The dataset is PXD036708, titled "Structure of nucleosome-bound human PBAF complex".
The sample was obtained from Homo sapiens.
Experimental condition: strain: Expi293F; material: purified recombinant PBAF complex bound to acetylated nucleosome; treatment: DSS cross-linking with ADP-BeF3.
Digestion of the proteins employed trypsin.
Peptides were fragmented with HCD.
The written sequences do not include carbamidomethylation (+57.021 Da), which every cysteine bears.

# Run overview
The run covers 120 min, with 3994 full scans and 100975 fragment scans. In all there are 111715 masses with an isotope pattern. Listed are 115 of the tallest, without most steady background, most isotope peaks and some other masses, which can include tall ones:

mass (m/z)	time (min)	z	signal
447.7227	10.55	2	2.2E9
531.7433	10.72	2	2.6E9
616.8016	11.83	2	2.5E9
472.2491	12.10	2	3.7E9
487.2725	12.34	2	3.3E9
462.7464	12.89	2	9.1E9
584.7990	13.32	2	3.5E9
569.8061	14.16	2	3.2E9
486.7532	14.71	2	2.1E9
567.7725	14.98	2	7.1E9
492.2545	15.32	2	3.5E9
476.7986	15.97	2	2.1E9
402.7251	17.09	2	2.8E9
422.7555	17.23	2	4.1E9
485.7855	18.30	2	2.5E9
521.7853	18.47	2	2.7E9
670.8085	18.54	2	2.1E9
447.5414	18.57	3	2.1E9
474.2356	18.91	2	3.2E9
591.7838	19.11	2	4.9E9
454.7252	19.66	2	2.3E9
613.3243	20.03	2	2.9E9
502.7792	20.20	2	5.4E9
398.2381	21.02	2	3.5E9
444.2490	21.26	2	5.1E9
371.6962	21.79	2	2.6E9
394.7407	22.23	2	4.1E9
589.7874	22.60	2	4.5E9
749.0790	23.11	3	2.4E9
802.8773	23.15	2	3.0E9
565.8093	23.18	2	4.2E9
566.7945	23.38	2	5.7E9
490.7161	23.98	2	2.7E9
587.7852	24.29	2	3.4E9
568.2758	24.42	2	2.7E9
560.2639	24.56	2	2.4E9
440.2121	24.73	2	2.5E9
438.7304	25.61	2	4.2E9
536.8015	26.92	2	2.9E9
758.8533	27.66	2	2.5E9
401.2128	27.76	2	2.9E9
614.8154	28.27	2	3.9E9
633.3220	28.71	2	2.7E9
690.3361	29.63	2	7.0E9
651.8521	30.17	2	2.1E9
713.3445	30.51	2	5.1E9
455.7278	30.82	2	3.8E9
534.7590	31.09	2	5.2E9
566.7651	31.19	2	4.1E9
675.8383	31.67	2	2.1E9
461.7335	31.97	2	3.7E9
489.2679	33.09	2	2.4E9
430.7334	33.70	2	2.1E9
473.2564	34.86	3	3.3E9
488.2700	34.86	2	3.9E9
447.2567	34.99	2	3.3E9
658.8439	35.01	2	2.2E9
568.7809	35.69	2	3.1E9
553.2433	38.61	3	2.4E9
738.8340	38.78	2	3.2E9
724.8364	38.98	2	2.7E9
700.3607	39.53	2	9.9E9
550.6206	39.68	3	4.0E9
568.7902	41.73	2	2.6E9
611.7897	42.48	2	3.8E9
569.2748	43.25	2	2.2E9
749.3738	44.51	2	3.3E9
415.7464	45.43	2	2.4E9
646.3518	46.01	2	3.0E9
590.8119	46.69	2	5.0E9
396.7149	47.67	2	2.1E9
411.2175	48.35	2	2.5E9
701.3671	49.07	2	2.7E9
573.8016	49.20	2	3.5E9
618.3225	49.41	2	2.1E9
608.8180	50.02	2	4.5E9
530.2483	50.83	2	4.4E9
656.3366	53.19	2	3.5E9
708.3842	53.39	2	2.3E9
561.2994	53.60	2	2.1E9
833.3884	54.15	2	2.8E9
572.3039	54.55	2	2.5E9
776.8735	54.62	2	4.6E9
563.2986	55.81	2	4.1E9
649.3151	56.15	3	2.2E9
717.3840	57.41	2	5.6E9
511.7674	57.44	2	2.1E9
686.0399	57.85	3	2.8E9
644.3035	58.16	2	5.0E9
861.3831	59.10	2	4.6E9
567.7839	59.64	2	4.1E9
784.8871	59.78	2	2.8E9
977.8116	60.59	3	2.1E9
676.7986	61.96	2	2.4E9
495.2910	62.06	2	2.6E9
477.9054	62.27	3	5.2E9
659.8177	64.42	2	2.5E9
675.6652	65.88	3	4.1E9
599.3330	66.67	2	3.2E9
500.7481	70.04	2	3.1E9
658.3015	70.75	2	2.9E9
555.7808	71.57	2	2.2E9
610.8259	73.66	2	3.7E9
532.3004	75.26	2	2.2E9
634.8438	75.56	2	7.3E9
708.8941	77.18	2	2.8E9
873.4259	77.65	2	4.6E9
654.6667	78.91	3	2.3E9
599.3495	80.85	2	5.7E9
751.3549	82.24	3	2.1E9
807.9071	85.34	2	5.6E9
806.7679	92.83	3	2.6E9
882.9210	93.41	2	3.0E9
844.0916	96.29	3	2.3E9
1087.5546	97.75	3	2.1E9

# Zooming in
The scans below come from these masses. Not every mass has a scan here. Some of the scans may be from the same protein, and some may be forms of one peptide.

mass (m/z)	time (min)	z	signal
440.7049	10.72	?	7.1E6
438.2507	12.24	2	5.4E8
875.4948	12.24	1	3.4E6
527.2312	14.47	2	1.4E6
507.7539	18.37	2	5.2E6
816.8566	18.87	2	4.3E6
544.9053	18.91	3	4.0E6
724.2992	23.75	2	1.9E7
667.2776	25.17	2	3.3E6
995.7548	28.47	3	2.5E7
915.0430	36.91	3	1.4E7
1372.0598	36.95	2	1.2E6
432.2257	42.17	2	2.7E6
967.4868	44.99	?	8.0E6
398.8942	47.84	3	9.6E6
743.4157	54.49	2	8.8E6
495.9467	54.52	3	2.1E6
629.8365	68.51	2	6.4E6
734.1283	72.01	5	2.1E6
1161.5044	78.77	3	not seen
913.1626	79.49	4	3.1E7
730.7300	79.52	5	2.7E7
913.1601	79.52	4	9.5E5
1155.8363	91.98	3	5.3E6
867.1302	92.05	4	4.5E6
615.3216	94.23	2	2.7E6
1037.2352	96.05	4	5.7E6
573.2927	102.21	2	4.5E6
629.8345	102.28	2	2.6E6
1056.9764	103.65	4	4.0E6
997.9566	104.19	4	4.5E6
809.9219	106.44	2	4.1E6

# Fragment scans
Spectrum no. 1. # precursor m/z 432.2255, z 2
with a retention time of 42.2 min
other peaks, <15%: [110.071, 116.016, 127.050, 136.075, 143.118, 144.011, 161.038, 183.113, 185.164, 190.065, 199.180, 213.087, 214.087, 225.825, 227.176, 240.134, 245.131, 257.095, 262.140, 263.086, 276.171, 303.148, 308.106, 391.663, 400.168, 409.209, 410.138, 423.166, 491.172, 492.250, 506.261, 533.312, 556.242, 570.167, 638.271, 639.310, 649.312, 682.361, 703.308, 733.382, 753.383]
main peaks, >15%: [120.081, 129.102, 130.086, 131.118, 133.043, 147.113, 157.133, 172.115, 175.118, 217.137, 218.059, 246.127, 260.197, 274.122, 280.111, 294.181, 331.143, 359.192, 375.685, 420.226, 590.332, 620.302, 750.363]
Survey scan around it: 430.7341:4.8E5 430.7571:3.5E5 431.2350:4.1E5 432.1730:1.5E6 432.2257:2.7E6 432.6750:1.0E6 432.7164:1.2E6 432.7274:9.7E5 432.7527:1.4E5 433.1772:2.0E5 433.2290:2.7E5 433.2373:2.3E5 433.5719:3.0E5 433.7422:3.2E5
Putative peptide: ICGICLK
How sure: 0.99
Alternative assignments: none
Protein: PHD finger protein 10 (PHF10, Q8WUB8)
Labelled peaks: 129.10 -> y1-18 | 130.09 -> y1-17 | 133.04 -> imm C(cam) | 147.11 -> y1 | 190.07 -> CG-28 internal | 218.06 -> CG internal | 246.13 -> a2 | 260.20 -> y2 | 274.12 -> b2 | 303.15 -> a3 | 331.14 -> b3 | 375.69 -> y6^2+ | 420.23 -> y3 | 491.17 -> CGIC internal | 533.31 -> y4 | 590.33 -> y5 | 750.36 -> y6

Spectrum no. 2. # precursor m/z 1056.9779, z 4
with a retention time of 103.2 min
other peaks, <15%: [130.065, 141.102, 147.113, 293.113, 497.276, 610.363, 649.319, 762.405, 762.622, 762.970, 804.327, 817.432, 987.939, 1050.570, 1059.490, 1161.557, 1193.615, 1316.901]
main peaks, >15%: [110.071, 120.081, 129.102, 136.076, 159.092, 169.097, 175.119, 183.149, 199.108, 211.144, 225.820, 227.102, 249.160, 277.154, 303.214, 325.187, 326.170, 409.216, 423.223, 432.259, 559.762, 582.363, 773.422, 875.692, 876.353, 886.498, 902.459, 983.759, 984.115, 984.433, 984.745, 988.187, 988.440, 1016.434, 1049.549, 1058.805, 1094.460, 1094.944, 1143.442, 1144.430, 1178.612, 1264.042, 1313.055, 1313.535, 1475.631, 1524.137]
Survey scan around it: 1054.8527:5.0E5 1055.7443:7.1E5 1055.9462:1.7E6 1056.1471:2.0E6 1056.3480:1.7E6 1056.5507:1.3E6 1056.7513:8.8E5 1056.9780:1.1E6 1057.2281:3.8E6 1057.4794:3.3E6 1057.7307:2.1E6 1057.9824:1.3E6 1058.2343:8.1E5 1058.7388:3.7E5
Putative peptide: YLPLNTALYEPPLDPELPALDS[Phospho]DGDSDDGEDGRGDEKR
How sure: 0.75
Alternative assignments: something unlisted (prob. 0.25)
Protein: PHD finger protein 10 (PHF10, Q8WUB8), if the peptide is right
Labelled peaks: 136.08 -> imm Y | 141.10 -> PA-28 internal | 169.10 -> PA internal | 175.12 -> y1 | 183.15 -> LP-28 internal | 199.11 -> EP-28 internal | 211.14 -> LP internal | 227.10 -> EP internal | 249.16 -> a2 | 277.15 -> b2 | 293.11 -> YE internal | 303.21 -> y2 | 325.19 -> PLN internal | 326.17 -> PLD internal | 409.22 -> y7^2+ | 423.22 -> PPLD internal | 432.26 -> y3 | 559.76 -> y10^2+ | 649.32 -> PPLDPE internal | 762.62 -> y21^3+ | 773.42 -> b7 | 804.33 -> y15^2+ | 817.43 -> y7 | 875.69 -> y24^3+ | 886.50 -> b8 | 987.94 -> y36^4+ | 988.19 -> y36^4+ isotope | 988.44 -> y36^4+ 2nd isotope | 1016.43 -> y28^3+ | 1049.55 -> b9 | 1094.46 -> y21-98^2+ | 1143.44 -> y21^2+ | 1178.61 -> b10 | 1264.04 -> y24-98^2+ | 1313.06 -> y24^2+ | 1316.90 -> y36^3+ | 1475.63 -> y27^2+ | 1524.14 -> y28^2+

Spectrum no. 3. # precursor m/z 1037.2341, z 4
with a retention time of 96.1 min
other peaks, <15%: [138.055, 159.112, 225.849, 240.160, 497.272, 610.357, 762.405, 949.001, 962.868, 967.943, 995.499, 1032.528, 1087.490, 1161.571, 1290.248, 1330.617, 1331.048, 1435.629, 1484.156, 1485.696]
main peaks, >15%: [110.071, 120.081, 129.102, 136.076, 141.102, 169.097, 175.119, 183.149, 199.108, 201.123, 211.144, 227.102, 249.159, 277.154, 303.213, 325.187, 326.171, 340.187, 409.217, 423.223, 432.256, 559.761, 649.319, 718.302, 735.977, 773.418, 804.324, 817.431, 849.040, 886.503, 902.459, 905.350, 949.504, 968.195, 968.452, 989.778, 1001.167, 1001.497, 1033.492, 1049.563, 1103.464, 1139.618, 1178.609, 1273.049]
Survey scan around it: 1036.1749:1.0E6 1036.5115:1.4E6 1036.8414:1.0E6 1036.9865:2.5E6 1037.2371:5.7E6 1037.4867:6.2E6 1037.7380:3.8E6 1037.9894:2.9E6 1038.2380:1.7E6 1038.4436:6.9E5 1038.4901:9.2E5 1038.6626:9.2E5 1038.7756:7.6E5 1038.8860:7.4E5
Putative peptide: YLPLNTALYEPPLDPELPALDSDGDSDDGEDGRGDEKR via the M+1 peak
How sure: 0.90
Alternative assignments: none
Protein: PHD finger protein 10 (PHF10, Q8WUB8)
Labelled peaks: 136.08 -> imm Y | 141.10 -> PA-28 internal | 169.10 -> PA internal | 175.12 -> y1 | 183.15 -> LP-28 internal | 199.11 -> EP-28 internal | 211.14 -> LP internal | 227.10 -> EP internal | 249.16 -> a2 | 277.15 -> b2 | 303.21 -> y2 | 325.19 -> PLN internal | 326.17 -> PLD internal | 340.19 -> PEL internal | 409.22 -> y7^2+ | 423.22 -> PPLD internal | 432.26 -> y3 | 497.27 -> PLNTA internal | 559.76 -> y10^2+ | 610.36 -> PLNTAL internal | 649.32 -> PPLDPE internal | 718.30 -> y13^2+ | 735.98 -> y21^3+ | 773.42 -> b7 | 804.32 -> y15^2+ | 817.43 -> y7 | 849.04 -> y24^3+ | 886.50 -> b8 | 905.35 -> y17^2+ | 962.87 -> y18^2+ | 967.94 -> y36^4+ | 968.20 -> y36^4+ isotope | 968.45 -> y36^4+ 2nd isotope | 989.78 -> y28^3+ | 1032.53 -> b9-17 | 1049.56 -> b9 | 1103.46 -> y21^2+ | 1161.57 -> b10-17 | 1178.61 -> b10 | 1273.05 -> y24^2+ | 1290.25 -> y36^3+ | 1484.16 -> y28^2+

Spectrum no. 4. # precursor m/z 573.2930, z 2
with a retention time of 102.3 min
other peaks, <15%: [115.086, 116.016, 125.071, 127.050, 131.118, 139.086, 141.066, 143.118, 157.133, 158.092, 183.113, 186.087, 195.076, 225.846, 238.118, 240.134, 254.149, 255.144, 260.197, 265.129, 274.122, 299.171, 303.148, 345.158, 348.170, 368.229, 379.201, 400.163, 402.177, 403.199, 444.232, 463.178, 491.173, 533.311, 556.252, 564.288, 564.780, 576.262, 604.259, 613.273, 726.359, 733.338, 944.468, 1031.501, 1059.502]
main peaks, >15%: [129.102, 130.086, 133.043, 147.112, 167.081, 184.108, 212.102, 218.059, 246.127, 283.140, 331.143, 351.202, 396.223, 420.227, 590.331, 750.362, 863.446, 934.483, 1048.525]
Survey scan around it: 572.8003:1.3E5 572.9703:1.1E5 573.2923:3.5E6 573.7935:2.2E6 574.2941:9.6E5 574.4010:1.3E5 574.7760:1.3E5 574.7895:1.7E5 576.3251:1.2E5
Against scan 1, this peptide measures about 282.13 Da heavier. Recurring here: scan 1's y1, y2, y3, y4, y5 and y6. Moved by the same mass: scan 1's b2 to 556.25 (b5 here), b3 to 613.27 (b6 here).
Putative peptide: PNAICGICLK
How sure: 0.99
Alternative assignments: none
Protein: PHD finger protein 10 (PHF10, Q8WUB8)
Labelled peaks: 129.10 -> y1-18 | 130.09 -> y1-17 | 133.04 -> imm C(cam) | 147.11 -> y1 | 158.09 -> NA-28 internal | 184.11 -> a2 | 186.09 -> NA internal | 195.08 -> b2-17 | 212.10 -> b2 | 218.06 -> CG internal | 246.13 -> IC-28 internal | 255.14 -> a3 | 260.20 -> y2 | 265.13 -> b3-18 | 274.12 -> IC internal | 283.14 -> b3 | 299.17 -> NAI internal | 331.14 -> ICG internal | 345.16 -> AIC internal | 368.23 -> a4 | 379.20 -> b4-17 | 396.22 -> b4 | 402.18 -> AICG internal | 403.20 -> y3-17 | 420.23 -> y3 | 491.17 -> CGIC internal | 533.31 -> y4 | 556.25 -> b5 | 564.29 -> precursor-18^2+ | 564.78 -> precursor-17^2+ | 590.33 -> y5 | 613.27 -> b6 | 726.36 -> b7 | 733.34 -> y6-17 | 750.36 -> y6 | 863.45 -> y7 | 934.48 -> y8 | 1031.50 -> y9-17 | 1048.53 -> y9

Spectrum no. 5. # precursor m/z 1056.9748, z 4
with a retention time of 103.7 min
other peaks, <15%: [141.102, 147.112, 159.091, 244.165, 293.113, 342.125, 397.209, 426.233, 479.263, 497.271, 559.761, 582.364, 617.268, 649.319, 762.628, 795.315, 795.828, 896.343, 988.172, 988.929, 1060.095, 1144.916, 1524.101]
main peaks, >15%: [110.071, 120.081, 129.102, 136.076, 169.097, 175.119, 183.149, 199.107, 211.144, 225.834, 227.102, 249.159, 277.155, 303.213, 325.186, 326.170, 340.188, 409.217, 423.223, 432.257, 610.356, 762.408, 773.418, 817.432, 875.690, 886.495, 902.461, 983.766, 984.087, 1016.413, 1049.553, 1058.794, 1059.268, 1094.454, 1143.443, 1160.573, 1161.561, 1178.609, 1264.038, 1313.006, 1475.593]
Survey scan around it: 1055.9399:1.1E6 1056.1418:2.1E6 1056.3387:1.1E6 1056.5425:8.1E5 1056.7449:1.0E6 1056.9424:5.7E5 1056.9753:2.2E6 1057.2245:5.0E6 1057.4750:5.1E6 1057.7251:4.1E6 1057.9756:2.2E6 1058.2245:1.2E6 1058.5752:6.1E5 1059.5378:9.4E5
Putative peptide: YLPLNTALYEPPLDPELPALDSDGDS[Phospho]DDGEDGRGDEKR
How sure: 0.50
Alternative assignments: YLPLNTALYEPPLDPELPALDS[Phospho]DGDSDDGEDGRGDEKR (prob. 0.30); something unlisted (prob. 0.20)
These differ only in where the modification sits.
Protein: PHD finger protein 10 (PHF10, Q8WUB8)
Labelled peaks, taking the likeliest candidate: 136.08 -> imm Y | 141.10 -> PA-28 internal | 169.10 -> PA internal | 175.12 -> y1 | 183.15 -> LP-28 internal | 199.11 -> EP-28 internal | 211.14 -> LP internal | 227.10 -> EP internal | 249.16 -> a2 | 277.16 -> b2 | 293.11 -> YE internal | 303.21 -> y2 | 325.19 -> PLN internal | 326.17 -> PLD internal | 340.19 -> PEL internal | 397.21 -> PALD internal | 409.22 -> y7^2+ | 423.22 -> PPLD internal | 426.23 -> PLNT internal | 432.26 -> y3 | 497.27 -> PLNTA internal | 559.76 -> y10^2+ | 610.36 -> PLNTAL internal | 617.27 -> y11^2+ | 649.32 -> PPLDPE internal | 762.63 -> y21^3+ | 773.42 -> b7 | 795.32 -> y15-98^2+ | 817.43 -> y7 | 875.69 -> y24^3+ | 886.50 -> b8 | 896.34 -> y17-98^2+ | 984.09 -> y27^3+ | 1049.55 -> b9 | 1094.45 -> y21-98^2+ | 1143.44 -> y21^2+ | 1178.61 -> b10 | 1264.04 -> y24-98^2+ | 1475.59 -> y27^2+

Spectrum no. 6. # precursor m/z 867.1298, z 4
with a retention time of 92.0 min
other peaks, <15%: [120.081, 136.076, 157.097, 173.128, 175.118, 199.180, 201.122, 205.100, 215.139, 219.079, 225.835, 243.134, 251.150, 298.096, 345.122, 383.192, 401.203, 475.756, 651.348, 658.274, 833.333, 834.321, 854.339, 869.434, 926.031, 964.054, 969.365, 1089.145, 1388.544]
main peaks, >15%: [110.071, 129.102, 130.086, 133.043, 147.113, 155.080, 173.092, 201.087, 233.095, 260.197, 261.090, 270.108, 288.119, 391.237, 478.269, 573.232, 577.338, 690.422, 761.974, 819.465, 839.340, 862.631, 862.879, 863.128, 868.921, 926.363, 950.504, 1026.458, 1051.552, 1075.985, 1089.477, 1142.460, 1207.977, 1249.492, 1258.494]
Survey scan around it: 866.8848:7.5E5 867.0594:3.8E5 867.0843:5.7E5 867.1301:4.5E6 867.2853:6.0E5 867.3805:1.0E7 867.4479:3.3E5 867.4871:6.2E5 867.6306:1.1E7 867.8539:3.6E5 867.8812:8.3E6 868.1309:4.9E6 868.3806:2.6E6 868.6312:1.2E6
Putative peptide: AESLIHCSQCEN[Deamidated]SGHPSCLDMTMELVSMIK
How sure: 0.85
Alternative assignments: something unlisted (prob. 0.15)
Protein: PHD finger protein 10 (PHF10, Q8WUB8)
Labelled peaks: 110.07 -> imm H | 129.10 -> y1-18 | 130.09 -> y1-17 | 133.04 -> imm C(cam) | 147.11 -> y1 | 173.09 -> a2 | 173.13 -> SL-28 internal | 201.09 -> b2 | 201.12 -> SL internal | 205.10 -> MT-28 internal | 215.14 -> EL-28 internal | 219.08 -> SM internal | 233.10 -> MT internal | 243.13 -> EL internal | 251.15 -> IH internal | 260.20 -> y2 | 261.09 -> ME internal | 270.11 -> b3-18 | 288.12 -> b3 | 298.10 -> HC internal | 345.12 -> PSC internal | 383.19 -> b4-18 | 391.24 -> y3 | 401.20 -> b4 | 475.76 -> y8^2+ | 478.27 -> y4 | 573.23 -> PSCLD internal | 577.34 -> y5 | 651.35 -> b6 | 658.27 -> b11^2+ | 690.42 -> y6 | 761.97 -> b20^3+ | 819.47 -> y7 | 839.34 -> b22^3+ | 862.63 -> precursor-18^4+ | 862.88 -> precursor-17^4+ | 863.13 -> precursor-17^4+ isotope | 926.03 -> b24^3+ | 926.36 -> b24^3+ isotope | 950.50 -> y8 | 1026.46 -> b9 | 1051.55 -> y9 | 1075.99 -> y19^2+ | 1089.15 -> y28^3+ | 1089.48 -> y28^3+ isotope | 1142.46 -> b20^2+ | 1207.98 -> b21^2+ | 1249.49 -> b22-18^2+ | 1258.49 -> b22^2+ | 1388.54 -> b24^2+

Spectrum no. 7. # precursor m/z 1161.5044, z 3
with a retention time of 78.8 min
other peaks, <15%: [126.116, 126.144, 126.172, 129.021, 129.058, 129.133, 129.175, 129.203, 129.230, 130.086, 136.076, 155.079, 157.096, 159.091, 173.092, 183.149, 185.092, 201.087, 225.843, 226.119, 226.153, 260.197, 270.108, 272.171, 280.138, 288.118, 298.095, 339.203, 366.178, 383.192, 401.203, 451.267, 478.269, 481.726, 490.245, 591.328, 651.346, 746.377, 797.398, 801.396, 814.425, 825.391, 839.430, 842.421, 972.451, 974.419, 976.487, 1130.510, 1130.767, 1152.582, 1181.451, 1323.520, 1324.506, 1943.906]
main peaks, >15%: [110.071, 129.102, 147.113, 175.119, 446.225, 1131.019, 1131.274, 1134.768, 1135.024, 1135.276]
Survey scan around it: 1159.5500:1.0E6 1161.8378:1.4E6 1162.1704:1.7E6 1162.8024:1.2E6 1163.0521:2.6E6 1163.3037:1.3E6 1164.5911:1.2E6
Putative peptide: AESLIHCSQCENSGHPSCLDM[Oxidation]TMELVSMIK via the M+2 peak
How sure: 0.35
Alternative assignments: AESLIHCSQCENSGHPSCLDMTM[Oxidation]ELVSMIK via the M+2 peak (prob. 0.25); something unlisted (prob. 0.40)
These differ only in where the modification sits.
Protein: PHD finger protein 10 (PHF10, Q8WUB8), if the peptide is right
Labelled peaks, taking the likeliest candidate: 110.07 -> imm H | 129.10 -> y1-18 | 130.09 -> y1-17 | 147.11 -> y1 | 173.09 -> a2 | 201.09 -> b2 | 260.20 -> y2 | 270.11 -> b3-18 | 288.12 -> b3 | 383.19 -> b4-18 | 401.20 -> b4 | 451.27 -> SLIH internal | 478.27 -> y4 | 651.35 -> b6

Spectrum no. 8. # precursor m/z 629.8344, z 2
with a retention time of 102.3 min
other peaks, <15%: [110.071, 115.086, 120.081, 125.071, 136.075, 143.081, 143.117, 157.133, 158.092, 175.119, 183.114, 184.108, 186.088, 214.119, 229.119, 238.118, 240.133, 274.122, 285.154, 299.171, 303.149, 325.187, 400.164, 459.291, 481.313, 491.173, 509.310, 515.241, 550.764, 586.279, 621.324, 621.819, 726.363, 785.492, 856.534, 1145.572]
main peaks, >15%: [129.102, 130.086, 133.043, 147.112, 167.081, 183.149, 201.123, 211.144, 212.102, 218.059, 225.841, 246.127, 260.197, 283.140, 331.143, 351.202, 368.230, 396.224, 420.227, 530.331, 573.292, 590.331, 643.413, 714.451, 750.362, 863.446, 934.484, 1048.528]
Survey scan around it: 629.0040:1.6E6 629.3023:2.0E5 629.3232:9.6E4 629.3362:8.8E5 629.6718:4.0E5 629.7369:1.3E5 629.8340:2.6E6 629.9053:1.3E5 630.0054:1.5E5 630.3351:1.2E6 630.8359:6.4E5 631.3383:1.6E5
Relative to scan 4, the neutral mass is about 113.08 Da heavier. Recurring here: scan 4's y1, y2, y3, y5, y6, y7, y8 and y9. Moved by the same mass: that scan's b2 to 325.19 (b3 here), b3 to 396.22 (b4 here), b4 to 509.31 (b5 here), b6 to 726.36 (b7 here).
Putative peptide: IPNAICGICLK
How sure: 0.99
Alternative assignments: none
Protein: PHD finger protein 10 (PHF10, Q8WUB8)
Labelled peaks: 129.10 -> y1-18 | 130.09 -> y1-17 | 133.04 -> imm C(cam) | 147.11 -> y1 | 158.09 -> NA-28 internal | 183.15 -> a2 | 184.11 -> PN-28 internal | 186.09 -> NA internal | 211.14 -> b2 | 212.10 -> PN internal | 218.06 -> CG internal | 246.13 -> IC-28 internal | 260.20 -> y2 | 274.12 -> IC internal | 283.14 -> PNA internal | 299.17 -> NAI internal | 325.19 -> b3 | 331.14 -> ICG internal | 368.23 -> a4 | 396.22 -> b4 | 420.23 -> y3 | 481.31 -> a5 | 491.17 -> CGIC internal | 509.31 -> b5 | 573.29 -> y10^2+ | 590.33 -> y5 | 621.32 -> precursor-17^2+ | 726.36 -> b7 | 750.36 -> y6 | 863.45 -> y7 | 934.48 -> y8 | 1048.53 -> y9 | 1145.57 -> y10

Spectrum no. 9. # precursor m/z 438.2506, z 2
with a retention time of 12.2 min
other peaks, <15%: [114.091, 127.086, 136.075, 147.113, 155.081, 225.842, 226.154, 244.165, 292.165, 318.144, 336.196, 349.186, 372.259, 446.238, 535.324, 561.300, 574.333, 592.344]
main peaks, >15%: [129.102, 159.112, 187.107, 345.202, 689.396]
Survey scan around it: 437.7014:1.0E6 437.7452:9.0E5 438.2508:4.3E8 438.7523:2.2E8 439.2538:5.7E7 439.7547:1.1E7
Putative peptide: SVPGYKPK
How sure: 0.99
Alternative assignments: none
Protein: PHD finger protein 10 (PHF10, Q8WUB8)
Labelled peaks: 127.09 -> PG-28 internal | 129.10 -> y1-18 | 136.08 -> imm Y | 147.11 -> y1 | 155.08 -> PG internal | 159.11 -> a2 | 187.11 -> b2 | 226.15 -> y2-18 | 244.17 -> y2 | 292.17 -> YK internal | 318.14 -> PGY internal | 345.20 -> y6^2+ | 349.19 -> GYK internal | 372.26 -> y3 | 446.24 -> PGYK internal | 535.32 -> y4 | 592.34 -> y5 | 689.40 -> y6

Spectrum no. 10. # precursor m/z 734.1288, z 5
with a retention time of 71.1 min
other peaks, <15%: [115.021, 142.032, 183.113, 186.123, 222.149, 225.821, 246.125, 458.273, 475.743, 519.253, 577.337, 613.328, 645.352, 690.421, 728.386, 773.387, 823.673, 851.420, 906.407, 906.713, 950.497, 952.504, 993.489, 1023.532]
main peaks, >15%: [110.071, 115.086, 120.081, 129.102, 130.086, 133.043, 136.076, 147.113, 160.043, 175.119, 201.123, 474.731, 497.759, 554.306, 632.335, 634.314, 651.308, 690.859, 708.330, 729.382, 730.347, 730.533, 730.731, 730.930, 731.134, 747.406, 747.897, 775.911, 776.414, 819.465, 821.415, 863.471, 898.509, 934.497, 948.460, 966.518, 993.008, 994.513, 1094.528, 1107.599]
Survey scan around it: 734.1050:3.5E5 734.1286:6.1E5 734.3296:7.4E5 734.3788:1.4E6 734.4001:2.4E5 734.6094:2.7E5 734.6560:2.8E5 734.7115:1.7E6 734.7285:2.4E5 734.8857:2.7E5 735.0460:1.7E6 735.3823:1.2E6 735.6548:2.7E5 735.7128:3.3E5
Putative peptide: GKAESLIHCSQCENSGHPSCLDM[Oxidation]TMELVSMIK via the M+1 peak
How sure: 0.55
Alternative assignments: something unlisted (prob. 0.45)
Protein: PHD finger protein 10 (PHF10, Q8WUB8), if the peptide is right
Labelled peaks: 110.07 -> imm H | 120.08 -> b3-18^2+ | 129.10 -> y1-18 | 130.09 -> y1-17 | 133.04 -> imm C(cam) | 147.11 -> y1 | 186.12 -> b2 | 577.34 -> y5 | 690.42 -> y6 | 819.47 -> y7 | 950.50 -> y8

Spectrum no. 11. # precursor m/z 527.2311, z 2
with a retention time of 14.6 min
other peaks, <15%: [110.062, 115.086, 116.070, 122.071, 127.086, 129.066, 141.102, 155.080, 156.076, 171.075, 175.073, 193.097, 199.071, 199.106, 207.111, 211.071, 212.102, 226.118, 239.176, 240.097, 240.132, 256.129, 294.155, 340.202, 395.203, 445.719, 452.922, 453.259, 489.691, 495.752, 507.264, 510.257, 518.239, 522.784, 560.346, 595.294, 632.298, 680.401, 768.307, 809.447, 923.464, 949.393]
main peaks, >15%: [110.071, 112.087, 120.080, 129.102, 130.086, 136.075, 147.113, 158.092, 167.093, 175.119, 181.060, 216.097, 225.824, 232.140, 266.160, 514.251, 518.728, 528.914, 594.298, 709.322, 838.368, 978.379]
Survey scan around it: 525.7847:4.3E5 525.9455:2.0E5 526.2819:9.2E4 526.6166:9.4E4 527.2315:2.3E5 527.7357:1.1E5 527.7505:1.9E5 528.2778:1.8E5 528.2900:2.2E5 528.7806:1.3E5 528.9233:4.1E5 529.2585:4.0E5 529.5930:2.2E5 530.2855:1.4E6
Putative peptide: SQEDSFQGR
How sure: 0.99
Alternative assignments: none
Protein: PHD finger protein 10 (PHF10, Q8WUB8)
Labelled peaks: 112.09 -> imm R-17 | 120.08 -> imm F | 158.09 -> y1-17 | 175.12 -> y1 | 199.07 -> b2-17 | 216.10 -> b2 | 232.14 -> y2 | 507.26 -> y4 | 594.30 -> y5 | 709.32 -> y6 | 838.37 -> y7 | 949.39 -> y8-17

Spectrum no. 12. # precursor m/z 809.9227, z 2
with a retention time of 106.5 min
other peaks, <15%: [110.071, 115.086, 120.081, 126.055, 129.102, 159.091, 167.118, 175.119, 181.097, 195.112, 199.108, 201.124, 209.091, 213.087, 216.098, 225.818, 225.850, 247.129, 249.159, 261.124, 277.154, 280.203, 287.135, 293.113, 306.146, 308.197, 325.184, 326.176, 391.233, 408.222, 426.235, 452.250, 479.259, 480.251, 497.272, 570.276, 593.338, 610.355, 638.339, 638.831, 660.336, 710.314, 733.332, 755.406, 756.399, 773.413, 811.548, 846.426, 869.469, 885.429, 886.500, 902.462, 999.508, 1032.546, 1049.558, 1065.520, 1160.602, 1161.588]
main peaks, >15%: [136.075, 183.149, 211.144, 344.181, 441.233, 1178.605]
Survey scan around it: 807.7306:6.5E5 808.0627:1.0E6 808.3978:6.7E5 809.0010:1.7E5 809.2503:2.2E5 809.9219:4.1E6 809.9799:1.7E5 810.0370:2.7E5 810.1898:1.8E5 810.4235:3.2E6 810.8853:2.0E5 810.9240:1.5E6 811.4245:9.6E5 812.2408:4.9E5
Putative peptide: YLPLNTALYEPPLD
How sure: 0.99
Alternative assignments: none
Protein: PHD finger protein 10 (PHF10, Q8WUB8)
Labelled peaks: 136.08 -> imm Y | 167.12 -> PP-28 internal | 183.15 -> LP-28 internal | 195.11 -> PP internal | 211.14 -> LP internal | 216.10 -> NT internal | 247.13 -> y2 | 249.16 -> a2 | 277.15 -> b2 | 287.14 -> NTA internal | 293.11 -> YE internal | 308.20 -> PPL internal | 325.18 -> PLN internal | 344.18 -> y3 | 426.24 -> PLNT internal | 441.23 -> y4 | 497.27 -> PLNTA internal | 570.28 -> y5 | 610.36 -> PLNTAL internal | 733.33 -> y6 | 755.41 -> b7-18 | 773.41 -> b7 | 846.43 -> y7 | 869.47 -> b8-17 | 886.50 -> b8 | 1032.55 -> b9-17 | 1049.56 -> b9 | 1160.60 -> b10-18 | 1161.59 -> b10-17 | 1178.61 -> b10

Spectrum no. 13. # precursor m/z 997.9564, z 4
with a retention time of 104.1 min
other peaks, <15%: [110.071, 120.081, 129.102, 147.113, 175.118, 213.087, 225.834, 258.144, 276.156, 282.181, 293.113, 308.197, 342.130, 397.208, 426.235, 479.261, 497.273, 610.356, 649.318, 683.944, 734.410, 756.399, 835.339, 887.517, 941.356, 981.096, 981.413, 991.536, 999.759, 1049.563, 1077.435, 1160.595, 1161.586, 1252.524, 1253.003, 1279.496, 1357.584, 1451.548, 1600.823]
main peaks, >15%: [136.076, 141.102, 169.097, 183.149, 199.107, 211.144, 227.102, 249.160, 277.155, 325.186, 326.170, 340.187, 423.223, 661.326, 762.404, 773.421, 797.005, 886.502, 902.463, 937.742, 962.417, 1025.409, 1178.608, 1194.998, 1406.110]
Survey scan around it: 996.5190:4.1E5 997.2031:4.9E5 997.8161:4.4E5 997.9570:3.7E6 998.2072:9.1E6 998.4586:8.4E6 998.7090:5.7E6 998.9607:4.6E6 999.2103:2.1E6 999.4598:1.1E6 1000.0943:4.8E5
Relative to scan 12, this peptide measures about 2369.97 Da heavier. Shared peaks include scan 12's b2, b7, b8, b9 and b10.
Putative peptide: YLPLNTALYEPPLDPELPALDSDGDSDDGEDGRGDEK
How sure: 0.90
Alternative assignments: none
Protein: PHD finger protein 10 (PHF10, Q8WUB8)
Labelled peaks: 129.10 -> y1-18 | 136.08 -> imm Y | 141.10 -> PA-28 internal | 147.11 -> y1 | 169.10 -> PA internal | 183.15 -> LP-28 internal | 199.11 -> EP-28 internal | 211.14 -> LP internal | 213.09 -> DP internal | 227.10 -> EP internal | 249.16 -> a2 | 258.14 -> y2-18 | 276.16 -> y2 | 277.16 -> b2 | 282.18 -> LPA internal | 293.11 -> YE internal | 308.20 -> PPL internal | 325.19 -> PLN internal | 326.17 -> PLD internal | 340.19 -> PEL internal | 342.13 -> DPE internal | 397.21 -> PALD internal | 423.22 -> PPLD internal | 426.24 -> PLNT internal | 497.27 -> PLNTA internal | 610.36 -> PLNTAL internal | 649.32 -> PPLDPE internal | 661.33 -> y6 | 683.94 -> y20^3+ | 756.40 -> b7-17 | 773.42 -> b7 | 797.01 -> y23^3+ | 835.34 -> y24^3+ | 886.50 -> b8 | 937.74 -> y27^3+ | 941.36 -> y18^2+ | 962.42 -> y9 | 1025.41 -> y20^2+ | 1049.56 -> b9 | 1077.44 -> y10 | 1160.60 -> b10-18 | 1161.59 -> b10-17 | 1178.61 -> b10 | 1195.00 -> y23^2+ | 1252.52 -> y24^2+ | 1279.50 -> y12 | 1357.58 -> y26^2+ | 1406.11 -> y27^2+ | 1451.55 -> y14 | 1600.82 -> b14

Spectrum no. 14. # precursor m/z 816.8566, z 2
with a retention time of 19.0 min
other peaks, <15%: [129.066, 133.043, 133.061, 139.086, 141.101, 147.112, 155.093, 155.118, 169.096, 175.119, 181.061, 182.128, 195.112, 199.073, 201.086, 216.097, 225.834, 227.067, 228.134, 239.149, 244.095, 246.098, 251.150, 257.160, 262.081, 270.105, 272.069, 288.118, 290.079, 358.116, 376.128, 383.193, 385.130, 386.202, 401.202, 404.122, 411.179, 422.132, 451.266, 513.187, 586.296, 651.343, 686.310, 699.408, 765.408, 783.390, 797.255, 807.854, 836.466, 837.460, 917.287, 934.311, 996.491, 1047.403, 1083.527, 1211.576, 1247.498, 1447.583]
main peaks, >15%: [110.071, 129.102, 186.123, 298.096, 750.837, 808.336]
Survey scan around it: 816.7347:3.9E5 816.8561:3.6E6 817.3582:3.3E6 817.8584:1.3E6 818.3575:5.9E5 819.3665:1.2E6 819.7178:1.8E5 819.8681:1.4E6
Putative peptide: GKAESLIHCSQCEN
How sure: 0.99
Alternative assignments: none
Protein: PHD finger protein 10 (PHF10, Q8WUB8)
Labelled peaks: 110.07 -> imm H | 133.04 -> imm C(cam) | 133.06 -> y1 | 169.10 -> b2-17 | 186.12 -> b2 | 201.09 -> AE internal | 216.10 -> SQ internal | 239.15 -> b3-18 | 244.10 -> y2-18 | 251.15 -> IH internal | 257.16 -> b3 | 272.07 -> CE-18 internal | 288.12 -> AES internal | 290.08 -> CE internal | 298.10 -> HC internal | 358.12 -> CSQ-18 internal | 376.13 -> CSQ internal | 385.13 -> HCS internal | 386.20 -> b4 | 401.20 -> AESL internal | 404.12 -> y3-18 | 411.18 -> IHC internal | 422.13 -> y3 | 451.27 -> SLIH internal | 513.19 -> HCSQ internal | 686.31 -> b12^2+ | 699.41 -> b7 | 750.84 -> b13^2+ | 797.26 -> y6 | 807.85 -> precursor-18^2+ | 808.34 -> precursor-17^2+ | 836.47 -> b8 | 917.29 -> y7-17 | 934.31 -> y7 | 996.49 -> b9 | 1047.40 -> y8 | 1083.53 -> b10 | 1211.58 -> b11 | 1247.50 -> y10 | 1447.58 -> y12

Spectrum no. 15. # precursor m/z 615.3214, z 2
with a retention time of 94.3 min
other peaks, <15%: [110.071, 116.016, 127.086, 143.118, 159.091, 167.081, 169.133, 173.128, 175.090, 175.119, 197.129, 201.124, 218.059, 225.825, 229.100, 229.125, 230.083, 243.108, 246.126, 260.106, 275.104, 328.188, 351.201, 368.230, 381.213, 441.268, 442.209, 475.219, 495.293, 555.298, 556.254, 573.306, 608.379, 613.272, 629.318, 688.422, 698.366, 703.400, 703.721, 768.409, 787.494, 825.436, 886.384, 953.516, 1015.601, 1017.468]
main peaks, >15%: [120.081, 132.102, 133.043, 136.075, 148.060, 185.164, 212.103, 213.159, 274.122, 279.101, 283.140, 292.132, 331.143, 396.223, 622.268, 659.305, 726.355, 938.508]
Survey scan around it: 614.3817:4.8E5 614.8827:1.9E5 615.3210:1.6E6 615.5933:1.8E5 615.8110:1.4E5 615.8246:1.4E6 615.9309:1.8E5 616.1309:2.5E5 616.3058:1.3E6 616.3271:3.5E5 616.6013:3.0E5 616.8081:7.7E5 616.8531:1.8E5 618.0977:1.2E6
Putative peptide: VIPNAICGICL
How sure: 0.99
Alternative assignments: none
Protein: PHD finger protein 10 (PHF10, Q8WUB8)
Labelled peaks: 132.10 -> y1 | 133.04 -> imm C(cam) | 185.16 -> a2 | 213.16 -> b2 | 274.12 -> y2-18 | 283.14 -> PNA internal | 292.13 -> y2 | 331.14 -> ICG internal | 396.22 -> IPNA internal | 495.29 -> b5 | 556.25 -> PNAIC internal | 608.38 -> b6 | 613.27 -> PNAICG internal | 622.27 -> y5 | 768.41 -> b7 | 825.44 -> b8 | 938.51 -> b9 | 1017.47 -> y9

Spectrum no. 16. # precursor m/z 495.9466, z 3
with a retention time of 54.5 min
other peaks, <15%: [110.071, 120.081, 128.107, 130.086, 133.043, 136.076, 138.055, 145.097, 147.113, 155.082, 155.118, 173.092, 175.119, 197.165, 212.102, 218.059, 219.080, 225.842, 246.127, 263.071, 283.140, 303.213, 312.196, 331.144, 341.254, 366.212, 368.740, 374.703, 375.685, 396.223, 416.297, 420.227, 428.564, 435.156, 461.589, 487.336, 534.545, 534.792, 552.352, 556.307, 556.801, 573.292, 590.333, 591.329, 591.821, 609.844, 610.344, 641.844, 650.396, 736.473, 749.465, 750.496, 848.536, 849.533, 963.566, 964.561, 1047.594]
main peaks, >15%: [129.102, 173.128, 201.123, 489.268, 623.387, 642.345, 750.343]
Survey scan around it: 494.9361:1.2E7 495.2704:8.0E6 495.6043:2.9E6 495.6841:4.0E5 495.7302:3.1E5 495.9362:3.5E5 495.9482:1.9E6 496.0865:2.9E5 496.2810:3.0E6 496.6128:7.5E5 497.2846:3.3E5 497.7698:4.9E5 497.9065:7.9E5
Against scan 8, this peptide measures about 227.16 Da heavier. The peaks in common include scan 8's y1, y3, y5 and y10^2+. Moved by the same mass: that scan's b3 to 552.35 (b5 here), b4 to 623.39 (b6 here), b5 to 736.47 (b7 here).
Putative peptide: KVIPNAICGICLK
How sure: 0.99
Alternative assignments: none
Protein: PHD finger protein 10 (PHF10, Q8WUB8)
Labelled peaks: 129.10 -> y1-18 | 130.09 -> y1-17 | 133.04 -> imm C(cam) | 147.11 -> y1 | 312.20 -> b6^2+ | 341.25 -> b3 | 368.74 -> b7^2+ | 375.69 -> y6^2+ | 420.23 -> y3 | 552.35 -> b5 | 573.29 -> y10^2+ | 590.33 -> y5 | 623.39 -> b6 | 736.47 -> b7

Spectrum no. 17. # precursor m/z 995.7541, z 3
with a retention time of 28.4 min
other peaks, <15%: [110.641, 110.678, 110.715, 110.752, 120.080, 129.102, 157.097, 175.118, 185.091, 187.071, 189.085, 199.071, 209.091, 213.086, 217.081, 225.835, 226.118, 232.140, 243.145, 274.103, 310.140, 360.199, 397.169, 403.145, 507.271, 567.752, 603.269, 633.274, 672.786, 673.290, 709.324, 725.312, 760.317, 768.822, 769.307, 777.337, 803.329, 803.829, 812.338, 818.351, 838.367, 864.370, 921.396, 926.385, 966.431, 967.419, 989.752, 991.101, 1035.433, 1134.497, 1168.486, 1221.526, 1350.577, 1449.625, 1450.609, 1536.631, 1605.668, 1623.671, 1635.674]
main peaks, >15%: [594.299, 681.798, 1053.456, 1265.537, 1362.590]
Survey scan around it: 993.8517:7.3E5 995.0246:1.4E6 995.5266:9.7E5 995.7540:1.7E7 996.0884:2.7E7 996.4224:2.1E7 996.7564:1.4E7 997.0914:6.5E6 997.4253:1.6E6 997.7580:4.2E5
Compared with scan 11, this peptide measures about 1931.79 Da heavier. The peaks in common include scan 11's y1, y2, y4, y5, y6 and y7.
Putative peptide: NKGTSDSSSGNVSEGESPPDSQEDSFQGR
How sure: 0.99
Alternative assignments: none
Protein: PHD finger protein 10 (PHF10, Q8WUB8)
Labelled peaks: 120.08 -> imm F | 157.10 -> SP-28 internal | 175.12 -> y1 | 185.09 -> SP internal | 187.07 -> EG internal | 189.09 -> TS internal | 199.07 -> SE-18 internal | 213.09 -> PD internal | 217.08 -> SE internal | 226.12 -> b2-17 | 232.14 -> y2 | 243.15 -> b2 | 274.10 -> SEG internal | 310.14 -> PPD internal | 360.20 -> y3 | 397.17 -> SPPD internal | 403.15 -> SEGE internal | 507.27 -> y4 | 567.75 -> b12^2+ | 594.30 -> y5 | 603.27 -> b6 | 633.27 -> y11^2+ | 672.79 -> y12-18^2+ | 673.29 -> y12-18^2+ isotope | 681.80 -> y12^2+ | 709.32 -> y6 | 725.31 -> y13^2+ | 760.32 -> b8-17 | 768.82 -> b16^2+ | 777.34 -> b8 | 803.33 -> b17-18^2+ | 803.83 -> b17-17^2+ | 812.34 -> b17^2+ | 818.35 -> y15^2+ | 838.37 -> y7 | 864.37 -> b9 | 921.40 -> b10 | 926.39 -> y17^2+ | 966.43 -> y8 | 989.75 -> precursor-18^3+ | 1035.43 -> b11 | 1053.46 -> y9 | 1134.50 -> b12 | 1168.49 -> y10 | 1221.53 -> b13 | 1265.54 -> y11 | 1350.58 -> b14 | 1362.59 -> y12 | 1449.63 -> y13 | 1536.63 -> b16 | 1605.67 -> b17-18 | 1623.67 -> b17 | 1635.67 -> y15

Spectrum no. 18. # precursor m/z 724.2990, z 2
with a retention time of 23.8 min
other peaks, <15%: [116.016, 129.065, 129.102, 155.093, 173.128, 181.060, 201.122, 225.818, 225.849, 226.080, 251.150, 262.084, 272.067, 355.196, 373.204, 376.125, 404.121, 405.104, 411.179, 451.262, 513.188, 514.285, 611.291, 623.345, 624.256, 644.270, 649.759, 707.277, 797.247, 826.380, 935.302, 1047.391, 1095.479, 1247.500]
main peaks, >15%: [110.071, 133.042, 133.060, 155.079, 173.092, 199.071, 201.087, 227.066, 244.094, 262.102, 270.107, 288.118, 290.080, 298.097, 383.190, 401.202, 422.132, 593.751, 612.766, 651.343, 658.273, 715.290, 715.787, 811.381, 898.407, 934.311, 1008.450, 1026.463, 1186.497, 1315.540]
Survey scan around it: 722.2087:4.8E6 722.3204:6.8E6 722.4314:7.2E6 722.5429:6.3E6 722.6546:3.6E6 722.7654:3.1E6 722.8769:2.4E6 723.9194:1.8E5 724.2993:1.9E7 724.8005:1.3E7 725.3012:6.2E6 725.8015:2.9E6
Relative to scan 14, the neutral mass is about 185.12 Da lighter. Recurring here: that scan's y1, y3, y6, y7, y8 and y10. Moved by the same mass: scan 14's b4 to 201.09 (b2 here), b7 to 514.29 (b5 here), b8 to 651.34 (b6 here), b9 to 811.38 (b7 here), b10 to 898.41 (b8 here).
Putative peptide: AESLIHCSQCEN
How sure: 0.99
Alternative assignments: none
Protein: PHD finger protein 10 (PHF10, Q8WUB8)
Labelled peaks: 110.07 -> imm H | 133.04 -> imm C(cam) | 133.06 -> y1 | 173.09 -> a2 | 173.13 -> SL-28 internal | 201.09 -> b2 | 201.12 -> SL internal | 244.09 -> y2-18 | 251.15 -> IH internal | 262.08 -> CE-28 internal | 262.10 -> y2 | 270.11 -> b3-18 | 272.07 -> CE-18 internal | 288.12 -> b3 | 290.08 -> CE internal | 298.10 -> HC internal | 373.20 -> a4 | 376.13 -> CSQ internal | 383.19 -> b4-18 | 401.20 -> b4 | 404.12 -> y3-18 | 405.10 -> y3-17 | 411.18 -> IHC internal | 422.13 -> y3 | 451.26 -> SLIH internal | 513.19 -> HCSQ internal | 514.29 -> b5 | 593.75 -> b10^2+ | 623.35 -> a6 | 624.26 -> y10^2+ | 649.76 -> b11-17^2+ | 651.34 -> b6 | 658.27 -> b11^2+ | 715.29 -> precursor-18^2+ | 715.79 -> precursor-17^2+ | 797.25 -> y6 | 811.38 -> b7 | 898.41 -> b8 | 934.31 -> y7 | 1008.45 -> b9-18 | 1026.46 -> b9 | 1047.39 -> y8 | 1186.50 -> b10 | 1247.50 -> y10 | 1315.54 -> b11

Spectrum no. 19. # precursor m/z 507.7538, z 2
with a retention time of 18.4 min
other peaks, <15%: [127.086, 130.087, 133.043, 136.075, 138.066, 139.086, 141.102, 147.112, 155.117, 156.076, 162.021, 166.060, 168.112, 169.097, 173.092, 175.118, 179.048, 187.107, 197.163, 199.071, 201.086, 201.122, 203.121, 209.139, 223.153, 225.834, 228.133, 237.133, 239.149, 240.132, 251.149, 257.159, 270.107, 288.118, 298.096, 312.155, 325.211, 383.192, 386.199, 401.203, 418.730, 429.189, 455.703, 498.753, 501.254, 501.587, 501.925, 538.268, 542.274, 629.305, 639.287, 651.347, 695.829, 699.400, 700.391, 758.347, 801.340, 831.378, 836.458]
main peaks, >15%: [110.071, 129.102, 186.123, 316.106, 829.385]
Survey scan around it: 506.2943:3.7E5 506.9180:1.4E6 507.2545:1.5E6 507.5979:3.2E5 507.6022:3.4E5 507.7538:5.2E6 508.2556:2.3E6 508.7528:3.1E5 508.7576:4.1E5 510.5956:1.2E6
Compared with scan 14, this peptide measures about 618.21 Da lighter. Recurring here: scan 14's b2, b3, b4, b7 and b8. Moved by the same mass: that scan's y6 to 179.05 (y1 here), y7 to 316.11 (y2 here), y8 to 429.19 (y3 here), y10 to 629.31 (y5 here), y12 to 829.39 (y7 here).
Putative peptide: GKAESLIHC
How sure: 0.99
Alternative assignments: none
Protein: PHD finger protein 10 (PHF10, Q8WUB8)
Labelled peaks: 110.07 -> imm H | 133.04 -> imm C(cam) | 168.11 -> b2-18 | 169.10 -> b2-17 | 173.09 -> AE-28 internal | 179.05 -> y1 | 186.12 -> b2 | 201.09 -> AE internal | 201.12 -> SL internal | 223.15 -> IH-28 internal | 239.15 -> b3-18 | 240.13 -> b3-17 | 251.15 -> IH internal | 257.16 -> b3 | 270.11 -> AES-18 internal | 288.12 -> AES internal | 298.10 -> y2-18 | 316.11 -> y2 | 386.20 -> b4 | 401.20 -> AESL internal | 418.73 -> b8^2+ | 429.19 -> y3 | 498.75 -> precursor-18^2+ | 542.27 -> y4 | 629.31 -> y5 | 699.40 -> b7 | 758.35 -> y6 | 829.39 -> y7 | 836.46 -> b8

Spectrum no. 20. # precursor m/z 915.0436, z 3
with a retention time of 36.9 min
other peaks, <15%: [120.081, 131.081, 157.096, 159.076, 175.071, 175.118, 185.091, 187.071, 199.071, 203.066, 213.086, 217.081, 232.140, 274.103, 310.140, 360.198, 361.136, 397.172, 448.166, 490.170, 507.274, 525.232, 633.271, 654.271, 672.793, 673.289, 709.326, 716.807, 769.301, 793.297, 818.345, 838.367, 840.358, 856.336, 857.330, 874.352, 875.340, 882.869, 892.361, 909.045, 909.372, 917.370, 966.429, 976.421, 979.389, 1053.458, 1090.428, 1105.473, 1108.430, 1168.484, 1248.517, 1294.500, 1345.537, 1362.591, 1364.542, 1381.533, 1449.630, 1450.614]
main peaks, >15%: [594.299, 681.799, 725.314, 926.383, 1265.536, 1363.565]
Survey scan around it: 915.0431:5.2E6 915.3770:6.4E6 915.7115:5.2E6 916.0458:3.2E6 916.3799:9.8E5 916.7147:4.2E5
Against scan 17, the neutral mass is about 242.13 Da lighter. The peaks in common include that scan's y11, y11^2+, y12, y12^2+, y13, y13^2+, y15^2+ and y17^2+. Moved by the same mass: scan 17's b6 to 361.14 (b4 here), b11 to 793.30 (b9 here), b12 to 892.36 (b10 here), b13 to 979.39 (b11 here), b14 to 1108.43 (b12 here).
Putative peptide: GTSDSSSGNVSEGESPPDSQEDSFQGR
How sure: 0.99
Alternative assignments: none
Protein: PHD finger protein 10 (PHF10, Q8WUB8)
Labelled peaks: 120.08 -> imm F | 131.08 -> a2 | 157.10 -> SP-28 internal | 159.08 -> b2 | 175.07 -> SS internal | 175.12 -> y1 | 185.09 -> SP internal | 187.07 -> EG internal | 199.07 -> SE-18 internal | 203.07 -> SD internal | 213.09 -> PD internal | 217.08 -> SE internal | 232.14 -> y2 | 274.10 -> SEG internal | 310.14 -> PPD internal | 360.20 -> y3 | 361.14 -> b4 | 397.17 -> SPPD internal | 448.17 -> b5 | 525.23 -> PPDSQ internal | 594.30 -> y5 | 633.27 -> y11^2+ | 654.27 -> PPDSQE internal | 672.79 -> y12-18^2+ | 673.29 -> y12-17^2+ | 681.80 -> y12^2+ | 709.33 -> y6 | 716.81 -> y13-17^2+ | 725.31 -> y13^2+ | 793.30 -> b9 | 818.35 -> y15^2+ | 838.37 -> y7 | 874.35 -> b10-18 | 875.34 -> b10-17 | 882.87 -> y16^2+ | 892.36 -> b10 | 909.05 -> precursor-18^3+ | 909.37 -> precursor-17^3+ | 917.37 -> y17-18^2+ | 926.38 -> y17^2+ | 966.43 -> y8 | 979.39 -> b11 | 1053.46 -> y9 | 1090.43 -> b12-18 | 1108.43 -> b12 | 1168.48 -> y10 | 1248.52 -> y11-17 | 1265.54 -> y11 | 1294.50 -> b14 | 1362.59 -> y12 | 1381.53 -> b15 | 1449.63 -> y13

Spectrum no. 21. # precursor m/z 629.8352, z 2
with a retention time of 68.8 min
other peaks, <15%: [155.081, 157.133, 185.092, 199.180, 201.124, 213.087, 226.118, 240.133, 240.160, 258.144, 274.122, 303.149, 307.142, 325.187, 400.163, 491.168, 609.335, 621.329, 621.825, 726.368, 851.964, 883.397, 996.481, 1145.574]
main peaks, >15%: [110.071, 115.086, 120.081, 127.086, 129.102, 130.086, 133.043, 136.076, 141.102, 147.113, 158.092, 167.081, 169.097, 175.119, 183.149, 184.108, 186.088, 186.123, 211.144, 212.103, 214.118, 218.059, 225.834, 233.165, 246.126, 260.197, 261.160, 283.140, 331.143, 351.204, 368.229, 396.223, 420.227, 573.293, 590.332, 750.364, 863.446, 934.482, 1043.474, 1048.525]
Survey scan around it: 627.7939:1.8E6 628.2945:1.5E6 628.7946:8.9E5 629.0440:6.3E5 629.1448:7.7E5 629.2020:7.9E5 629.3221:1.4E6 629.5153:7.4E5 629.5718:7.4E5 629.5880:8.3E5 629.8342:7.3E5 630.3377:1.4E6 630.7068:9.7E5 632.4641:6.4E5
The same precursor as scan 8, but 33 min earlier. Recurring here: scan 8's y3, y5, y6, y7, y8, y9, y10 and y10^2+.
Putative peptide: IPNAICGICLK
How sure: 0.99
Alternative assignments: none
Protein: PHD finger protein 10 (PHF10, Q8WUB8)
Labelled peaks: 129.10 -> y1-18 | 130.09 -> y1-17 | 133.04 -> imm C(cam) | 147.11 -> y1 | 183.15 -> a2 | 211.14 -> b2 | 260.20 -> y2 | 283.14 -> PNA internal | 325.19 -> b3 | 331.14 -> ICG internal | 368.23 -> a4 | 396.22 -> b4 | 420.23 -> y3 | 573.29 -> y10^2+ | 590.33 -> y5 | 750.36 -> y6 | 863.45 -> y7 | 934.48 -> y8 | 1048.53 -> y9 | 1145.57 -> y10

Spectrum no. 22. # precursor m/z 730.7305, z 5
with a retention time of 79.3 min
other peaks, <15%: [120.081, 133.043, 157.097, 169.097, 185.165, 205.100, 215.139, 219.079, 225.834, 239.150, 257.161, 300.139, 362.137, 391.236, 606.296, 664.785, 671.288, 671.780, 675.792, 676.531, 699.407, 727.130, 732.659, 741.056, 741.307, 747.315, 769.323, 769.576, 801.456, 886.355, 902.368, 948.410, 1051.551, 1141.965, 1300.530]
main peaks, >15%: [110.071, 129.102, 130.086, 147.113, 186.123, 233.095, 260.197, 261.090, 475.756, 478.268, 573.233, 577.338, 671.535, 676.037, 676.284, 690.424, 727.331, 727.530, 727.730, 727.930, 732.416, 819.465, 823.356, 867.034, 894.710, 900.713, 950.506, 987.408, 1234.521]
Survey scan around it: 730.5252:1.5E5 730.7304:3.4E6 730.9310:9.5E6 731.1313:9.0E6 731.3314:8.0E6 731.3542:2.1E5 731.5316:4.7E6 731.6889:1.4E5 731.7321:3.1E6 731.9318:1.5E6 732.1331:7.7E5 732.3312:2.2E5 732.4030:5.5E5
Against scan 14, the neutral mass is about 2016.92 Da heavier. Shared peaks include scan 14's b2, b3 and b7.
Putative peptide: GKAESLIHCSQCENSGHPSCLDMTMELVSMIK
How sure: 0.99
Alternative assignments: none
Protein: PHD finger protein 10 (PHF10, Q8WUB8)
Labelled peaks: 110.07 -> imm H | 120.08 -> b3-18^2+ | 129.10 -> y1-18 | 130.09 -> y1-17 | 133.04 -> imm C(cam) | 147.11 -> y1 | 169.10 -> b2-17 | 186.12 -> b2 | 205.10 -> MT-28 internal | 219.08 -> SM internal | 233.10 -> MT internal | 239.15 -> b3-18 | 257.16 -> b3 | 260.20 -> y2 | 261.09 -> ME internal | 362.14 -> TME internal | 391.24 -> y3 | 475.76 -> y8^2+ | 478.27 -> y4 | 573.23 -> PSCLD internal | 577.34 -> y5 | 606.30 -> b11^2+ | 690.42 -> y6 | 699.41 -> b7 | 727.13 -> precursor-18^5+ | 727.33 -> precursor-17^5+ | 727.53 -> precursor-17^5+ isotope | 727.73 -> precursor-17^5+ 2nd isotope | 727.93 -> precursor-17^5+ 3rd isotope | 747.32 -> b20^3+ | 801.46 -> y7-18 | 819.47 -> y7 | 823.36 -> b22^3+ | 867.03 -> b23^3+ | 900.71 -> b24^3+ | 948.41 -> b17^2+ | 950.51 -> y8 | 987.41 -> b26^3+ | 1051.55 -> y9 | 1234.52 -> b22^2+

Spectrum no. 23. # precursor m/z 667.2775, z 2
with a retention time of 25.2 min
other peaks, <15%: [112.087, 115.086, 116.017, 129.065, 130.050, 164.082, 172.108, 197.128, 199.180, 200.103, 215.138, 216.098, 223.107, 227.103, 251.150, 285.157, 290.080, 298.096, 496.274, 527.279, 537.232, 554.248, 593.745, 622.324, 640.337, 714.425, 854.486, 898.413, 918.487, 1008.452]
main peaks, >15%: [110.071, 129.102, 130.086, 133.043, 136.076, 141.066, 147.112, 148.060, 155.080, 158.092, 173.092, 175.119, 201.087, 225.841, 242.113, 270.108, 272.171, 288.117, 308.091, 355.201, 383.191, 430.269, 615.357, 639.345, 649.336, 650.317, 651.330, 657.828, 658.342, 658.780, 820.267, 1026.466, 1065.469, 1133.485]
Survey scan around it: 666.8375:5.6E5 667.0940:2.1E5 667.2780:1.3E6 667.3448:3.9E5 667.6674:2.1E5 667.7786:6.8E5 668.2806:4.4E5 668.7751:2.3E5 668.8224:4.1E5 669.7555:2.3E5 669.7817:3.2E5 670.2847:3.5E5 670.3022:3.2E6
Relative to scan 18, the neutral mass is about 114.04 Da lighter. Shared peaks include scan 18's b2, b3, b8, b9 and b10^2+. Shifted by that mass: that scan's y2 to 148.06 (y1 here), y3 to 308.09 (y2 here), y7 to 820.27 (y6 here).
Putative peptide: AESLIHCSQCE
How sure: 0.99
Alternative assignments: none
Protein: PHD finger protein 10 (PHF10, Q8WUB8)
Labelled peaks: 110.07 -> imm H | 130.05 -> y1-18 | 133.04 -> imm C(cam) | 148.06 -> y1 | 173.09 -> a2 | 201.09 -> b2 | 270.11 -> b3-18 | 288.12 -> b3 | 290.08 -> y2-18 | 308.09 -> y2 | 383.19 -> b4-18 | 496.27 -> b5-18 | 593.75 -> b10^2+ | 820.27 -> y6 | 898.41 -> b8 | 1008.45 -> b9-18 | 1026.47 -> b9 | 1133.49 -> y9

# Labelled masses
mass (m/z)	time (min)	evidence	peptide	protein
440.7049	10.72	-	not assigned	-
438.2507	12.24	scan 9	SVPGYKPK	PHF10
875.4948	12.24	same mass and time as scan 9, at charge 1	SVPGYKPK	PHF10
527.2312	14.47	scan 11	SQEDSFQGR	PHF10
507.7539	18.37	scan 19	GKAESLIHC	PHF10
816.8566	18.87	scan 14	GKAESLIHCSQCEN	PHF10
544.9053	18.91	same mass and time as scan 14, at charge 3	GKAESLIHCSQCEN	PHF10
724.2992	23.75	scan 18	AESLIHCSQCEN	PHF10
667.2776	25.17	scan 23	AESLIHCSQCE	PHF10
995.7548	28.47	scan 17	NKGTSDSSSGNVSEGESPPDSQEDSFQGR	PHF10
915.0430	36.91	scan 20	GTSDSSSGNVSEGESPPDSQEDSFQGR	PHF10
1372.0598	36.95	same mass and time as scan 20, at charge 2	GTSDSSSGNVSEGESPPDSQEDSFQGR	PHF10
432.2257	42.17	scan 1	ICGICLK	PHF10
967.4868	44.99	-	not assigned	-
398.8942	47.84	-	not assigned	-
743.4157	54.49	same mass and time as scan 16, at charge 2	KVIPNAICGICLK	PHF10
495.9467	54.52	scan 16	KVIPNAICGICLK	PHF10
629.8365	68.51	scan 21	IPNAICGICLK	PHF10
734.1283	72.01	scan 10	GKAESLIHCSQCENSGHPSCLDM[Oxidation]TMELVSMIK via the M+1 peak (uncertain)	PHF10, if the peptide is right
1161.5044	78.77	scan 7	AESLIHCSQCENSGHPSCLDM[Oxidation]TMELVSMIK via the M+2 peak (only a guess)	PHF10, if the peptide is right
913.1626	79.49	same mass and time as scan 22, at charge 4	GKAESLIHCSQCENSGHPSCLDMTMELVSMIK	PHF10
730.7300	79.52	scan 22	GKAESLIHCSQCENSGHPSCLDMTMELVSMIK	PHF10
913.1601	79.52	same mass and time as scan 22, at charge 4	GKAESLIHCSQCENSGHPSCLDMTMELVSMIK	PHF10
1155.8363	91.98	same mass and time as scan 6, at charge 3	AESLIHCSQCEN[Deamidated]SGHPSCLDMTMELVSMIK	PHF10
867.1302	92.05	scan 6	AESLIHCSQCEN[Deamidated]SGHPSCLDMTMELVSMIK	PHF10
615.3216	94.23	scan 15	VIPNAICGICL	PHF10
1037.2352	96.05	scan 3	YLPLNTALYEPPLDPELPALDSDGDSDDGEDGRGDEKR via the M+1 peak	PHF10
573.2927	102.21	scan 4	PNAICGICLK	PHF10
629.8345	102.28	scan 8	IPNAICGICLK	PHF10
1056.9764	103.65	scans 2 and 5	YLPLNTALYEPPLDPELPALDS[Phospho]DGDSDDGEDGRGDEKR (uncertain)	PHF10, if the peptide is right
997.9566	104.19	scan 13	YLPLNTALYEPPLDPELPALDSDGDSDDGEDGRGDEK	PHF10
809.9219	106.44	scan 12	YLPLNTALYEPPLD	PHF10

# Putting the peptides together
- Scans 1, 3, 4, 5, 6, 8, 9, 11, 12, 13, 14, 15, 16, 17, 18, 19, 20, 21, 22 and 23: 18 peptides of PHD finger protein 10 (PHF10, Q8WUB8). These scans cover residues 276-313, 315-343, 366-385 and 393-424 of its 498 residues. Scans 2, 7 and 10 may belong here too.